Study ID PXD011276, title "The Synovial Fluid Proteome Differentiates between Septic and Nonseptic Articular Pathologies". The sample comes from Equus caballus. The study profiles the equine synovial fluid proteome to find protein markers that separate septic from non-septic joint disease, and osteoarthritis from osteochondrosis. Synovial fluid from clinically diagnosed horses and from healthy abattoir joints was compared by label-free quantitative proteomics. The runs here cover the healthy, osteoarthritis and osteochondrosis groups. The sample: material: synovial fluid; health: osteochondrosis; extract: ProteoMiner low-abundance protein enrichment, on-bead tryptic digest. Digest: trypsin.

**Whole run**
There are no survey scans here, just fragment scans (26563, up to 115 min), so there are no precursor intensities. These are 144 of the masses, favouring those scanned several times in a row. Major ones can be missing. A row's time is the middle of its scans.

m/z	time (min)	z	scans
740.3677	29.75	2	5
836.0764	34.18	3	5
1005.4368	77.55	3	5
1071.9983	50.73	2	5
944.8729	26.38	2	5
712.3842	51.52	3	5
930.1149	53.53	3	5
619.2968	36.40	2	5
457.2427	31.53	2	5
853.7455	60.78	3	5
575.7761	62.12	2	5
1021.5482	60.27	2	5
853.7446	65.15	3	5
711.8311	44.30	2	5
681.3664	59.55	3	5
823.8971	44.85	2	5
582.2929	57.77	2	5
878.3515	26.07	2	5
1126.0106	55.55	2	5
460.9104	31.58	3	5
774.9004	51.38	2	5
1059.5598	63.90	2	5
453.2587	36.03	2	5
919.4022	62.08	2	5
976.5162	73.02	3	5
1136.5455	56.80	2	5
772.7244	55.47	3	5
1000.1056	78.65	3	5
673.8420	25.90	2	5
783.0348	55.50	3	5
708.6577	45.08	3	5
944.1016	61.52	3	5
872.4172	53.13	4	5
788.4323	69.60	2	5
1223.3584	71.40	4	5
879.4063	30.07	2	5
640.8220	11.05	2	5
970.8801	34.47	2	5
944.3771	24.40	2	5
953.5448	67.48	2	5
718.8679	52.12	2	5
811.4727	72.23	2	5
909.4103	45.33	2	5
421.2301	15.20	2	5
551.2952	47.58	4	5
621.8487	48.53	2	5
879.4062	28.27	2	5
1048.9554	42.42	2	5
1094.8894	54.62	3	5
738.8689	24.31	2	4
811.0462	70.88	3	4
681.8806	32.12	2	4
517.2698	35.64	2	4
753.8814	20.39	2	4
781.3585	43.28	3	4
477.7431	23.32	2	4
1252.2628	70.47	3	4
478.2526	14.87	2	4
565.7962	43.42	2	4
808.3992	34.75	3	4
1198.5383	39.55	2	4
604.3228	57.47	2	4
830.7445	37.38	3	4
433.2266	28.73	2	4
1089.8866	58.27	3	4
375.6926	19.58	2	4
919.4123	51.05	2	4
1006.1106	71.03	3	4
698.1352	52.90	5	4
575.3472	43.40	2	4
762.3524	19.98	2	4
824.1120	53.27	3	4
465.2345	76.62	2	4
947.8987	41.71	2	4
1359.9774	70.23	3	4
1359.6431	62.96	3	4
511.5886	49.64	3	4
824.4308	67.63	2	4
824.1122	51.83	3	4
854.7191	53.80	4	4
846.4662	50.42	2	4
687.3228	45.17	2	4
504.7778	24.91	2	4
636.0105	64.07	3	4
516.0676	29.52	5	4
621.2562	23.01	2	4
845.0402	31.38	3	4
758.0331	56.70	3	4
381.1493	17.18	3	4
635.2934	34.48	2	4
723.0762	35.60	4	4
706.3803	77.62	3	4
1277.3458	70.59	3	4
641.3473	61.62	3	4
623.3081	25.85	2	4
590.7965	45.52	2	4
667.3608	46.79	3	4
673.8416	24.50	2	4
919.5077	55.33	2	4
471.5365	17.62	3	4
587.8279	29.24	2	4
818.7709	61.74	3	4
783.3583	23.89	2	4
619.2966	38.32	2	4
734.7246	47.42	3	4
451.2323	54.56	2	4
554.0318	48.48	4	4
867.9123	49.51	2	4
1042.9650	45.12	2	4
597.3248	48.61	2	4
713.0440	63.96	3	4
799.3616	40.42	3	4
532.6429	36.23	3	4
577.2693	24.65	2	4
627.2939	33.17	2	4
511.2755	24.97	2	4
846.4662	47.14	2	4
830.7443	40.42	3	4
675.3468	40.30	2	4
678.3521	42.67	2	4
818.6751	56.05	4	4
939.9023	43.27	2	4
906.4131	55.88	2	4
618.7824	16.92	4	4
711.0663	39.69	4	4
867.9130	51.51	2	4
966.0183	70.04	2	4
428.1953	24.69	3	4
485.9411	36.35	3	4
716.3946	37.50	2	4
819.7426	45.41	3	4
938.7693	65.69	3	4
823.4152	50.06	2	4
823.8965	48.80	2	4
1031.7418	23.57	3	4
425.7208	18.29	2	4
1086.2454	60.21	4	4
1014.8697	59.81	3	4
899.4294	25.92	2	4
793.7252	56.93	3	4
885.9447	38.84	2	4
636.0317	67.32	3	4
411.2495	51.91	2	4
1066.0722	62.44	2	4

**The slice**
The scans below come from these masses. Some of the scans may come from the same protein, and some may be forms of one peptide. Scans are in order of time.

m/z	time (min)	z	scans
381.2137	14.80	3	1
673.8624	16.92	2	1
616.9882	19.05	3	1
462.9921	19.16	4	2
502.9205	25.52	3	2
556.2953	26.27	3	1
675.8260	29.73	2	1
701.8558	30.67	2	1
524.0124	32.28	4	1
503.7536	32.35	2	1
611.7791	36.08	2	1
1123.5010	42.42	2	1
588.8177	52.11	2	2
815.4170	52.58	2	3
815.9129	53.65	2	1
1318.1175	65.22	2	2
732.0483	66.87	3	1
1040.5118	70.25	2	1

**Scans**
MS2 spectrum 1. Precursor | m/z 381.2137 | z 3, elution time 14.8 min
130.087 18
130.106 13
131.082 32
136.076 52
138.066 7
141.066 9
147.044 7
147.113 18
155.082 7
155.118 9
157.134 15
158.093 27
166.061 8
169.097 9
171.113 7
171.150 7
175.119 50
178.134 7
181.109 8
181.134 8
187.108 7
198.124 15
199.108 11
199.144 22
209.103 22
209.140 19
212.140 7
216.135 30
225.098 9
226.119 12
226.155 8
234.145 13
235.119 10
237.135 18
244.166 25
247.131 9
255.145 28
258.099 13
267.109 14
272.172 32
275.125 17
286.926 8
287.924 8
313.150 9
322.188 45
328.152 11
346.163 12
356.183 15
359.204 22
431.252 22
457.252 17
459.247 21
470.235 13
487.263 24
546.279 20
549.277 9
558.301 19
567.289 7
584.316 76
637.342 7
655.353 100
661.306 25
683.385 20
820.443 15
Peptide candidates:
#1 LAHHVPQSPR - 99%
Protein: Coagulation factor V (F5, F7DZ01)
Annotated peaks: a2 at 157.134, y1-NH3 at 158.093, y1 at 175.119, y2-NH3 at 255.145, y2 at 272.172, internal-PQS at 313.150, b3 at 322.188, internal-AHH at 346.163, y3 at 359.204, a4 at 431.252, b4 at 459.247, y4-NH3 at 470.235, y4 at 487.263, y5-NH3 at 567.289, y5 at 584.316, y6 at 683.385, y7 at 820.443

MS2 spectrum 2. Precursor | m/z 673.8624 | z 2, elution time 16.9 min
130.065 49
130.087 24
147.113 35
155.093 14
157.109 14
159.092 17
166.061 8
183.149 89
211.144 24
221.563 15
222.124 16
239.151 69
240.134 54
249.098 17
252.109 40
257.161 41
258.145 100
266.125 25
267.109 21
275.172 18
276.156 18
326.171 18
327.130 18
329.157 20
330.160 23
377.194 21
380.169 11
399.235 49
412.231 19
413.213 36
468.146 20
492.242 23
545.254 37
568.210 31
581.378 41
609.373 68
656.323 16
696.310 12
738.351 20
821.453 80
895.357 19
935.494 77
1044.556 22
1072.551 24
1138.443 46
Peptide candidates:
#1 RIEPIPDNHQK - 99%
Protein: Immunoglobulin heavy constant mu (IGHM, A0A3Q2I9S7) (or a close relative)
Annotated peaks: y1-NH3 at 130.087, y1 at 147.113, y2-H2O at 257.161, y2-NH3 at 258.145, y2 at 275.172, internal-IPD at 326.171, internal-PDN at 327.130, internal-NHQ at 380.169, b3 at 399.235, y3 at 412.231, a5 at 581.378, b5 at 609.373, y6 at 738.351, b7 at 821.453, b8 at 935.494, a9 at 1044.556, b9 at 1072.551

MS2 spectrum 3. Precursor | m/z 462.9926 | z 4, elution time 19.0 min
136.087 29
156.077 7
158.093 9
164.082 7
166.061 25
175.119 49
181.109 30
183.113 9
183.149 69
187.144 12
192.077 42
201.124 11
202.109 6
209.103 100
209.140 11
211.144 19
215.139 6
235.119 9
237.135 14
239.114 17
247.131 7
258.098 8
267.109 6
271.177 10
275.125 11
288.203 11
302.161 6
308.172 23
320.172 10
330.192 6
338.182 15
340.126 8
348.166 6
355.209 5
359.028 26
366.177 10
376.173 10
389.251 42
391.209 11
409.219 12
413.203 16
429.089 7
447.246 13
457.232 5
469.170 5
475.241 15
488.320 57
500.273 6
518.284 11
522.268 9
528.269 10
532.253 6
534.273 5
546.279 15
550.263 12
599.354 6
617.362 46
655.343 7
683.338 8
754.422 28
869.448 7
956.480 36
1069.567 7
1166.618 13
Peptide candidates:
#1 AHVTHHPISDHEVTLR - 99%
Protein: Ig-like domain-containing protein (A0A3Q2HJE2)
Annotated peaks: y1-NH3 at 158.093, y1 at 175.119, a2 at 181.109, internal-VT-H2O at 183.113, internal-PI-CO at 183.149, internal-TL-CO at 187.144, internal-VT at 201.124, b2 at 209.103, internal-HV-CO at 209.140, internal-PI at 211.144, internal-TL at 215.139, internal-HP at 235.119, internal-HV at 237.135, internal-TH at 239.114, internal-HH-CO at 247.131, internal-HE at 267.109, y2-NH3 at 271.177, internal-HH at 275.125, y2 at 288.203, b3 at 308.172, internal-HVT-H2O at 320.172, internal-HVT at 338.182, internal-SDH at 340.126, internal-HEV-H2O at 348.166, internal-HEV at 366.177, internal-THH at 376.173, y3 at 389.251, b4-H2O at 391.209, b4 at 409.219, internal-PISD at 413.203, b8^2 at 447.246, internal-SDHE at 469.170, internal-HVTH at 475.241, y4 at 488.320, a5 at 518.284, b5-H2O at 528.269, b5 at 546.279, internal-PISDH at 550.263, y5-H2O at 599.354, y5 at 617.362, a6 at 655.343, b6 at 683.338, y6 at 754.422, y7 at 869.448, y8 at 956.480, y9 at 1069.567, y10 at 1166.618

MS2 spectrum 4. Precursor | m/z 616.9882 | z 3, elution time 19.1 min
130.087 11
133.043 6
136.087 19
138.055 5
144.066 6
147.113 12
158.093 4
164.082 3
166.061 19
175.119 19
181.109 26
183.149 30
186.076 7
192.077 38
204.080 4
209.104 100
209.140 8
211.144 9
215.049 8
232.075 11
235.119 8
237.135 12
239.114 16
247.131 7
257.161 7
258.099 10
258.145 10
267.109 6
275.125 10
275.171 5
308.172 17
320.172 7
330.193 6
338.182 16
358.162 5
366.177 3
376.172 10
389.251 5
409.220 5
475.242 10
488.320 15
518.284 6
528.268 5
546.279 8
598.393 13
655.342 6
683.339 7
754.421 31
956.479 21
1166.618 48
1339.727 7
Same neutral mass as scan 3, in a different charge state and at about the same time. Shared peaks include that scan's b5, b6, y1, y3, y4, y6, y8 and y10.
Peptide candidates:
#1 AHVTHHPISDHEVTLR - 99%
Protein: Ig-like domain-containing protein (A0A3Q2HJE2)
Annotated peaks: y1-NH3 at 158.093, y1 at 175.119, a2 at 181.109, internal-PI-CO at 183.149, b2 at 209.104, internal-HV-CO at 209.140, internal-PI at 211.144, internal-HP at 235.119, internal-HV at 237.135, internal-TH at 239.114, internal-HH-CO at 247.131, internal-HE at 267.109, internal-HH at 275.125, b3 at 308.172, internal-HVT-H2O at 320.172, internal-HVT at 338.182, internal-THH-H2O at 358.162, internal-HEV at 366.177, internal-THH at 376.172, y3 at 389.251, b4 at 409.220, internal-HVTH at 475.242, y4 at 488.320, a5 at 518.284, b5-H2O at 528.268, b5 at 546.279, a6 at 655.342, b6 at 683.339, y6 at 754.421, y8 at 956.479, y10 at 1166.618

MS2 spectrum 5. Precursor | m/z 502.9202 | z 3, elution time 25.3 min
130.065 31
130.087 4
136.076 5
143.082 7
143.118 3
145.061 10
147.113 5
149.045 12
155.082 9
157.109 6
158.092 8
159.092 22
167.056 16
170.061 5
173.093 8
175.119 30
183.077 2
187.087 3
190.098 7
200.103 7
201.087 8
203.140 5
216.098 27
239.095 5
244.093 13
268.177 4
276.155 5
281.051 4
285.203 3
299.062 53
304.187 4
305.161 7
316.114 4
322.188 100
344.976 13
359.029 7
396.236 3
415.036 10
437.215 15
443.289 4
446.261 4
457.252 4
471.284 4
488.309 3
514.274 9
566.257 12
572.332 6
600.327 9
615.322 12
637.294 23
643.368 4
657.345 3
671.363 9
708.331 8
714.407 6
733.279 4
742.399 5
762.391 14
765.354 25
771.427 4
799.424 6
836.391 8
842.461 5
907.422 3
Peptide candidates:
#1 RKWEAAGAAEDFR - 99%
Protein: a variant or close relative of Ig-like domain-containing protein (A0A3Q2HJE2)
Annotated peaks: internal-AA at 143.082, y1-H2O at 157.109, y1-NH3 at 158.092, imm W at 159.092, internal-EA-CO at 173.093, y1 at 175.119, internal-EA-H2O at 183.077, internal-AAG at 200.103, internal-EA at 201.087, b2-NH3 at 268.177, b2 at 285.203, y2-NH3 at 305.161, internal-AED at 316.114, y2 at 322.188, y3 at 437.215, a3 at 443.289, b3 at 471.284, y4 at 566.257, a4 at 572.332, b4 at 600.327, y5 at 637.294, a5 at 643.368, b5 at 671.363, y6 at 708.331, a6 at 714.407, b6 at 742.399, y7 at 765.354, a7 at 771.427, b7 at 799.424, y8 at 836.391, y9 at 907.422

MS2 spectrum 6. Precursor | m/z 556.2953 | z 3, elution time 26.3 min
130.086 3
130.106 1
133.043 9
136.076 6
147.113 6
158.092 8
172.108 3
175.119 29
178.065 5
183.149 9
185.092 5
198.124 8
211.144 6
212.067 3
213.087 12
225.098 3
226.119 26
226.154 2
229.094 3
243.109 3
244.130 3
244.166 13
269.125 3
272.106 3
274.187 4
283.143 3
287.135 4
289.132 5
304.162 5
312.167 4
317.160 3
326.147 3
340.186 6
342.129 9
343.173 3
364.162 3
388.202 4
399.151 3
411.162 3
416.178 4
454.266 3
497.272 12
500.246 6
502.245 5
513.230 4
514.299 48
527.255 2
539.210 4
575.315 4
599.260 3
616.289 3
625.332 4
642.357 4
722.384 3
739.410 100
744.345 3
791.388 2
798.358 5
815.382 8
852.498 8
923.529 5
Peptide candidates:
#1 C(cam)KVNNQALPQPIER - 99%
Protein: Immunoglobulin heavy constant mu (IGHM, A0A3Q2I9S7)
Annotated peaks: a1 at 133.043, y1-NH3 at 158.092, y1 at 175.119, internal-LP-CO at 183.149, internal-PQ-CO at 198.124, internal-LP at 211.144, internal-PQ at 226.119, internal-NN at 229.094, internal-NQ at 243.109, b2-NH3 at 272.106, y2-NH3 at 287.135, b2 at 289.132, y2 at 304.162, internal-PIE at 340.186, b6-NH3^2 at 364.162, b3 at 388.202, y4-NH3 at 497.272, b4 at 502.245, y4 at 514.299, b5-NH3 at 599.260, b5 at 616.289, y5-NH3 at 625.332, y5 at 642.357, y6-NH3 at 722.384, y6 at 739.410, b6 at 744.345, b7-NH3 at 798.358, b7 at 815.382, y7 at 852.498, y8 at 923.529

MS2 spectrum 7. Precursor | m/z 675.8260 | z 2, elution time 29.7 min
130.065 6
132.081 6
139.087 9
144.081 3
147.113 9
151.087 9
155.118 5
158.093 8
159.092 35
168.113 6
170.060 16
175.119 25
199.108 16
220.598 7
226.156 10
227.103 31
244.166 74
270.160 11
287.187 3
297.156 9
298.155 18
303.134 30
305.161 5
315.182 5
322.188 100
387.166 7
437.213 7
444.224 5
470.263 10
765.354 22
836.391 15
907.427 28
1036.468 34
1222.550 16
Relative to scan 5, the neutral mass is about 156.10 Da lighter. Shared peaks include scan 5's y1, y2, y3, y7, y8 and y9. Moved by the same mass: that scan's b3 to 315.182 (b2 here), b4 to 444.224 (b3 here).
Peptide candidates:
#1 KWEAAGAAEDFR - 99%
Protein: a variant or close relative of Ig-like domain-containing protein (A0A3Q2HJE2)
Annotated peaks: y1-NH3 at 158.093, imm W at 159.092, y1 at 175.119, a2 at 287.187, b2-NH3 at 298.155, y2-NH3 at 305.161, b2 at 315.182, y2 at 322.188, internal-WEA at 387.166, y3 at 437.213, b3 at 444.224, y7 at 765.354, y8 at 836.391, y9 at 907.427, y10 at 1036.468, y11 at 1222.550

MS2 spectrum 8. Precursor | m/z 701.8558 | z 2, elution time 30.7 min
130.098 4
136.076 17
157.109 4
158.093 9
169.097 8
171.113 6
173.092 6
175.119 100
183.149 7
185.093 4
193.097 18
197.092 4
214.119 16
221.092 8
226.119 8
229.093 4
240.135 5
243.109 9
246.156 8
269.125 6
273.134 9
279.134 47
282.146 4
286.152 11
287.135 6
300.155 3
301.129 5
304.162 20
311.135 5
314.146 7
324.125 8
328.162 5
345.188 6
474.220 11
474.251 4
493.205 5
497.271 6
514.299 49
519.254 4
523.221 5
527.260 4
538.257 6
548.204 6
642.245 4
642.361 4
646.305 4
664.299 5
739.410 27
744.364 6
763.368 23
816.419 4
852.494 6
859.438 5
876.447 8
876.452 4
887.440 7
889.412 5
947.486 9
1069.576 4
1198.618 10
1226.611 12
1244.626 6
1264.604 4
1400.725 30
Peptide candidates: not identified

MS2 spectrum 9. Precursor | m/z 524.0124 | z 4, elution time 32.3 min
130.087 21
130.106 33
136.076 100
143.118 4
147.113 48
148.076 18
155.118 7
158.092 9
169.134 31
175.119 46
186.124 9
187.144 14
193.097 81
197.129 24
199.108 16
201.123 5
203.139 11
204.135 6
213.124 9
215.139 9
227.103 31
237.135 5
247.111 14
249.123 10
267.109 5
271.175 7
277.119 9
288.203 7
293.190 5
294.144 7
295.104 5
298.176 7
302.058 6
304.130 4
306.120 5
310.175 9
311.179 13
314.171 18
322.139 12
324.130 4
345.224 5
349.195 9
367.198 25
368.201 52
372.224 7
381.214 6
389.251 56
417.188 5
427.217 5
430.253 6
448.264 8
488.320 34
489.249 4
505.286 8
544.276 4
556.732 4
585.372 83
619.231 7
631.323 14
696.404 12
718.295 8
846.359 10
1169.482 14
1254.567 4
Peptide candidates:
#1 (cam)-YTC(cam)HVQHEGLPEPVTLR - 75%
Protein: a variant or close relative of Ig-like domain-containing protein (A0A3Q2HJE2), if the peptide is right
Annotated peaks: imm Y at 136.076, y1-NH3 at 158.092, internal-PV-CO at 169.134, y1 at 175.119, y3-H2O^2 at 186.124, internal-TL-CO at 187.144, a1 at 193.097, internal-PV at 197.129, internal-PE-CO at 199.108, internal-VT at 201.123, internal-TL at 215.139, internal-PE at 227.103, internal-HV at 237.135, internal-HE at 267.109, y2-NH3 at 271.175, y2 at 288.203, y5^2 at 293.190, a2 at 294.144, internal-PVT at 298.176, b2-H2O at 304.130, internal-HEG-H2O at 306.120, b2 at 322.139, internal-HEG at 324.130, y6-NH3^2 at 349.195, y3-NH3 at 372.224, y3 at 389.251, internal-EPVT at 427.217, y4 at 488.320, b8^2 at 556.732, y5 at 585.372, b4 at 619.231, y6-H2O at 696.404, b5 at 718.295, b6 at 846.359, b9 at 1169.482

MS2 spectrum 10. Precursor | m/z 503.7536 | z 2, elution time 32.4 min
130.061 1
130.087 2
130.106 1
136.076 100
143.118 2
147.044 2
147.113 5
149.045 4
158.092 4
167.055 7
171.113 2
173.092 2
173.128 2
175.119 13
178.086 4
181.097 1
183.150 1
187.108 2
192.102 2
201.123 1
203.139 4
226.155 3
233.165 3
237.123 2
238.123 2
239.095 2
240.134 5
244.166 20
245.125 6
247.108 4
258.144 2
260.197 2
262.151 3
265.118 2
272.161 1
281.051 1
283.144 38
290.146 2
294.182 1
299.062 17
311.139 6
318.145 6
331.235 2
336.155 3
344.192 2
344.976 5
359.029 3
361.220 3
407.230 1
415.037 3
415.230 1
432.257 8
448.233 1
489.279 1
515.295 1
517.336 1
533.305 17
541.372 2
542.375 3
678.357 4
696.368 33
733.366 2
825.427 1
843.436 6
Peptide candidates:
#1 YFYTAVSR - 99%
Protein: a variant or close relative of Ig-like domain-containing protein (A0A3Q2HJE2)
Annotated peaks: imm Y at 136.076, internal-AV-CO at 143.118, y1-NH3 at 158.092, internal-AV at 171.113, internal-TA at 173.092, y1 at 175.119, internal-VS at 187.108, internal-YT-CO at 237.123, internal-AVS-H2O at 240.134, y2-NH3 at 245.125, internal-YT-H2O at 247.108, internal-AVS at 258.144, y2 at 262.151, internal-YT at 265.118, internal-TAV at 272.161, a2 at 283.144, b2 at 311.139, internal-YTA-H2O at 318.145, internal-YTA at 336.155, y3-NH3 at 344.192, y3 at 361.220, y4-NH3 at 415.230, y4 at 432.257, y5-H2O at 515.295, y5 at 533.305, y6-H2O at 678.357, y6 at 696.368, y7-H2O at 825.427, y7 at 843.436

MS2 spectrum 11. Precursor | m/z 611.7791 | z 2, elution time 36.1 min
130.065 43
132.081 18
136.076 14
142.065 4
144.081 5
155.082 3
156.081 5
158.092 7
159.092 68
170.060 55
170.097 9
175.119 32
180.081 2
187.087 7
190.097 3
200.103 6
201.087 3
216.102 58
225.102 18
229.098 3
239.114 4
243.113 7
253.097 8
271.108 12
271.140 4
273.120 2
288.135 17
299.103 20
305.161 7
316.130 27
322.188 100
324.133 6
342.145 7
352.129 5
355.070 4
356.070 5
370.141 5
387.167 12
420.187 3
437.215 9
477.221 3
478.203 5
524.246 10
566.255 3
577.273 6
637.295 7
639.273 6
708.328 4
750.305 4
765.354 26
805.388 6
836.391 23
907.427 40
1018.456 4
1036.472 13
Compared with scan 7, the neutral mass is about 128.09 Da lighter. Shared peaks include that scan's y1, y2, y3, y7, y8, y9 and y10. Moved by the same mass: that scan's b3 to 316.130 (b2 here).
Peptide candidates:
#1 WEAAGAAEDFR - 99%
Protein: a variant or close relative of Ig-like domain-containing protein (A0A3Q2HJE2)
Annotated peaks: y1-NH3 at 158.092, imm W at 159.092, y1 at 175.119, internal-AAG at 200.103, internal-EA at 201.087, internal-AAGA at 271.140, a2 at 288.135, y2-NH3 at 305.161, b2 at 316.130, y2 at 322.188, b3 at 387.167, y3-NH3 at 420.187, y3 at 437.215, y4 at 566.255, y5 at 637.295, y6 at 708.328, y7 at 765.354, y8 at 836.391, y9 at 907.427, y10-H2O at 1018.456, y10 at 1036.472

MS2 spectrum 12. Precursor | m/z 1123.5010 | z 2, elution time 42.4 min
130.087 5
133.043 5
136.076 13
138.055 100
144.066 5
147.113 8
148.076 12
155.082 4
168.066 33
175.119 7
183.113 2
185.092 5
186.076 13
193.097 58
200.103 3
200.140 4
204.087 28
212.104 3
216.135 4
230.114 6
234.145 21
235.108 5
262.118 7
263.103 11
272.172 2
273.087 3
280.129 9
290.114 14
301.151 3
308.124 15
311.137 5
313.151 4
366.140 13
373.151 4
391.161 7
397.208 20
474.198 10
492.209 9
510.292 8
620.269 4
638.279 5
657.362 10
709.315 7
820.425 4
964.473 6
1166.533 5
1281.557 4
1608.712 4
Peptide candidates:
#1 (cam)-YSTTQAQQDSDGSYFLYSK - 70%
Protein: Immunoglobulin heavy constant mu (IGHM, A0A3Q2I9S7), if the peptide is right
Annotated peaks: y1-NH3 at 130.087, imm Y at 136.076, y1 at 147.113, a1 at 193.097, internal-QA at 200.103, internal-TQ-H2O at 212.104, y2-H2O at 216.135, internal-TQ at 230.114, y2 at 234.145, a2 at 280.129, b2-H2O at 290.114, internal-TQA at 301.151, b2 at 308.124, internal-YF at 311.137, b3-H2O at 391.161, y3 at 397.208, b4-H2O at 492.209, y4 at 510.292, b5-H2O at 620.269, b5 at 638.279, y5 at 657.362, b6 at 709.315, y6 at 820.425, y8 at 964.473, y10 at 1166.533, y11 at 1281.557, y14 at 1608.712

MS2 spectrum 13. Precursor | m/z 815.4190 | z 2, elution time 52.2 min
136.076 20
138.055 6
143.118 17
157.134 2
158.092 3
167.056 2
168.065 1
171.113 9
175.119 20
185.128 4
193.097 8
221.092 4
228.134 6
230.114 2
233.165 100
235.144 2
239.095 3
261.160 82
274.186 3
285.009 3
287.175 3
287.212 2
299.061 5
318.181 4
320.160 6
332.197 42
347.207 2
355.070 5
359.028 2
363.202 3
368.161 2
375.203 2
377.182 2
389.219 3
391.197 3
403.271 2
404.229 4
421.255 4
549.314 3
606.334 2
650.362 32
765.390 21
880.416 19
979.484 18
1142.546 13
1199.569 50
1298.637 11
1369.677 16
Peptide candidates:
#1 FIAVGYVDDTQFVR - 99%
Protein: Ig-like domain-containing protein (A0A3Q2HJE2)
Annotated peaks: imm Y at 136.076, internal-AV-CO at 143.118, internal-IA-CO at 157.134, y1-NH3 at 158.092, internal-AV at 171.113, y1 at 175.119, internal-IA at 185.128, internal-GY-CO at 193.097, internal-GY at 221.092, internal-AVG at 228.134, internal-TQ at 230.114, a2 at 233.165, b2 at 261.160, y2 at 274.186, internal-VGY at 320.160, b3 at 332.197, internal-QFV at 375.203, internal-TQF at 377.182, internal-AVGY at 391.197, y3-NH3 at 404.229, y3 at 421.255, y4 at 549.314, y5 at 650.362, y6 at 765.390, y7 at 880.416, y8 at 979.484, y9 at 1142.546, y10 at 1199.569, y11 at 1298.637, y12 at 1369.677

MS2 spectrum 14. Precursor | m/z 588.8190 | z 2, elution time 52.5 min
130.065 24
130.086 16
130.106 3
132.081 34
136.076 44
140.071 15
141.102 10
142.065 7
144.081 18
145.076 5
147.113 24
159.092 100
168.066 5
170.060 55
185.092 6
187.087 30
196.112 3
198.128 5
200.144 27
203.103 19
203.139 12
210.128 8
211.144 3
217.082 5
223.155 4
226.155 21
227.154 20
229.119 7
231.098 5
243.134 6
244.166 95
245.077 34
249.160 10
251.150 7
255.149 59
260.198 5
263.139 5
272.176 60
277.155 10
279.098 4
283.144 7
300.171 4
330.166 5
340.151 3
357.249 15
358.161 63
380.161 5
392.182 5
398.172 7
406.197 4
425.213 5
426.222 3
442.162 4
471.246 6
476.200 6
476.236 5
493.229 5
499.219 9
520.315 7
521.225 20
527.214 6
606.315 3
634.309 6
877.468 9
Peptide candidates:
#1 WIDELYLPK - 99%
Protein: Serpin family A member 3 (SERPINA3, F6ZLR1)
Annotated peaks: y1-NH3 at 130.086, imm Y at 136.076, y1 at 147.113, imm W at 159.092, y2-H2O at 226.155, y2 at 244.166, a2 at 272.176, b2 at 300.171, internal-IDE-H2O at 340.151, y3 at 357.249, internal-IDE at 358.161, internal-ELY at 406.197, internal-IDEL at 471.246, y4 at 520.315, internal-DELY at 521.225, y7 at 877.468

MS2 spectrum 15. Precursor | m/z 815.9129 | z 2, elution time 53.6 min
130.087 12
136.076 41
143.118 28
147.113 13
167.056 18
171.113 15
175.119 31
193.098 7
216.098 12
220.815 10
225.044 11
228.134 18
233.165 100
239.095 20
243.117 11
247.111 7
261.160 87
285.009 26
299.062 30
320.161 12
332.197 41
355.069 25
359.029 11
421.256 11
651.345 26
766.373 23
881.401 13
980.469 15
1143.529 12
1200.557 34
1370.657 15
Against scan 13, this peptide measures about 0.99 Da heavier. Recurring here: scan 13's b2, b3, y1 and y3. Shifted by that mass: that scan's y6 to 766.373, y7 to 881.401, y9 to 1143.529, y10 to 1200.557, y12 to 1370.657.
Peptide candidates:
#1 FIAVGYVDDTQ(deam)FVR - 98%
Protein: Ig-like domain-containing protein (A0A3Q2HJE2)
Annotated peaks: imm Y at 136.076, internal-AV-CO at 143.118, internal-AV at 171.113, y1 at 175.119, internal-AVG at 228.134, a2 at 233.165, b2 at 261.160, internal-VGY at 320.161, b3 at 332.197, y3 at 421.256, b6 at 651.345, y6 at 766.373, y7 at 881.401, b9 at 980.469, y9 at 1143.529, y10 at 1200.557, y12 at 1370.657

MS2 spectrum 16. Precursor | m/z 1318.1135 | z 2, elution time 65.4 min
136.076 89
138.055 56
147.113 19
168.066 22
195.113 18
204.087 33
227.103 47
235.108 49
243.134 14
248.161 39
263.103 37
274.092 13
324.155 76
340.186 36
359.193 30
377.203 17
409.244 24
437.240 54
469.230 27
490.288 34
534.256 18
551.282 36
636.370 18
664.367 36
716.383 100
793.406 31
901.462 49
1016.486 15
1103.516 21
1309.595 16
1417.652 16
Peptide candidates:
#1 DFYPPEINIEWQSN(deam)GQPELETK - 90%
Protein: Immunoglobulin heavy constant mu (IGHM, A0A3Q2I9S7)
Annotated peaks: imm Y at 136.076, y1 at 147.113, internal-PP at 195.113, internal-PE at 227.103, a2 at 235.108, internal-EI at 243.134, y2 at 248.161, b2 at 263.103, internal-PPE at 324.155, internal-PEI at 340.186, y3-H2O at 359.193, y3 at 377.203, internal-PPEI at 437.240, internal-PELE at 469.230, y4 at 490.288, internal-PPEIN at 551.282, internal-PPEINI at 664.367, y6 at 716.383, y8 at 901.462, y9 at 1016.486, y10 at 1103.516, prec-NH3^2 at 1309.595, y12 at 1417.652

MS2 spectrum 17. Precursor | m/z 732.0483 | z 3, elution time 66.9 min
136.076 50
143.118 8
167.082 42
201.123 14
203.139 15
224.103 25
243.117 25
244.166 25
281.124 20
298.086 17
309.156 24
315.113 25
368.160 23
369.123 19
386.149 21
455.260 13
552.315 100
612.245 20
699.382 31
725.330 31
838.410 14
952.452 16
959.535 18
Peptide candidates:
#1 (cam)-C(cam)PAPELLGGPSVFIFPPNPK - 70%
Protein: Immunoglobulin heavy constant mu (IGHM, A0A3Q2I9S7), if the peptide is right
Annotated peaks: y2 at 244.166, internal-PPN at 309.156, b2 at 315.113, b3 at 386.149, y4 at 455.260, y5 at 552.315, b5 at 612.245, y6 at 699.382, b6 at 725.330, b7 at 838.410, b9 at 952.452, y8 at 959.535

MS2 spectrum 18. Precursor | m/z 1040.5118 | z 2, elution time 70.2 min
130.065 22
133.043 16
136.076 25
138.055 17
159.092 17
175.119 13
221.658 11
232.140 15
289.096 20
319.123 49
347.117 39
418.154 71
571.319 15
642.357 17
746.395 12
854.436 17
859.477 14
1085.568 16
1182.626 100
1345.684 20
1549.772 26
Peptide candidates:
#1 C(cam)WALGFYPAEITLS(-h2o)WQR - 15%
#2 C(cam)WALGFYPAE(-h2o)ITLSWQR - 10%
#3 C(cam)WALGFYPAEIT(-h2o)LSWQR - 10%
The peaks do not settle the modification site.
Protein: a variant or close relative of Ig-like domain-containing protein (A0A3Q2HJE2), if the peptide is right
Annotated peaks (first sequence): a1 at 133.043, imm Y at 136.076, imm W at 159.092, y1 at 175.119, a2 at 319.123, b2 at 347.117, b3 at 418.154, y9 at 1085.568, y10 at 1182.626, y11 at 1345.684, y13 at 1549.772

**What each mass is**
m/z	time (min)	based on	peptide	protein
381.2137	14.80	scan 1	LAHHVPQSPR	Coagulation factor V (F7DZ01)
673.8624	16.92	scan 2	RIEPIPDNHQK	IGHM (or a close relative)
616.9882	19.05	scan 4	AHVTHHPISDHEVTLR	Ig-like domain-containing protein (A0A3Q2HJE2)
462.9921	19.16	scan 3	AHVTHHPISDHEVTLR	Ig-like domain-containing protein (A0A3Q2HJE2)
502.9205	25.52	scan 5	RKWEAAGAAEDFR	a variant or close relative of Ig-like domain-containing protein (A0A3Q2HJE2)
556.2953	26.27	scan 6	C(cam)KVNNQALPQPIER	IGHM
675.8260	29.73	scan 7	KWEAAGAAEDFR	a variant or close relative of Ig-like domain-containing protein (A0A3Q2HJE2)
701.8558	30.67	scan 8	not assigned	-
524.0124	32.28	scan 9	(cam)-YTC(cam)HVQHEGLPEPVTLR (uncertain)	a variant or close relative of Ig-like domain-containing protein (A0A3Q2HJE2), if the peptide is right
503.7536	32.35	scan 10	YFYTAVSR	a variant or close relative of Ig-like domain-containing protein (A0A3Q2HJE2)
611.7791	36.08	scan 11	WEAAGAAEDFR	a variant or close relative of Ig-like domain-containing protein (A0A3Q2HJE2)
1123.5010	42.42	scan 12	(cam)-YSTTQAQQDSDGSYFLYSK (uncertain)	IGHM, if the peptide is right
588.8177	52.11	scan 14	WIDELYLPK	SERPINA3
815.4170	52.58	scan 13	FIAVGYVDDTQFVR	Ig-like domain-containing protein (A0A3Q2HJE2)
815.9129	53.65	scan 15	FIAVGYVDDTQ(deam)FVR	Ig-like domain-containing protein (A0A3Q2HJE2)
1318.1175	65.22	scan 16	DFYPPEINIEWQSN(deam)GQPELETK	IGHM
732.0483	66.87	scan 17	(cam)-C(cam)PAPELLGGPSVFIFPPNPK (uncertain)	IGHM, if the peptide is right
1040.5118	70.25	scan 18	C(cam)WALGFYPAEITLS(-h2o)WQR (only a guess)	a variant or close relative of Ig-like domain-containing protein (A0A3Q2HJE2), if the peptide is right

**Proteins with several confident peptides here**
- Scans 2, 6 and 16: 3 peptides of Immunoglobulin heavy constant mu (IGHM, A0A3Q2I9S7). These scans cover residues 125-135, 237-250 and 287-308 of its 453 residues. 1 of the peptides could also come from a close relative. Scans 12 and 17 may belong here too.
- Scans 3, 4, 5, 7, 10, 11, 13 and 15: 6 peptides of Ig-like domain-containing protein (A0A3Q2HJE2) or of its close relatives. Scans 9 and 18 may belong here too.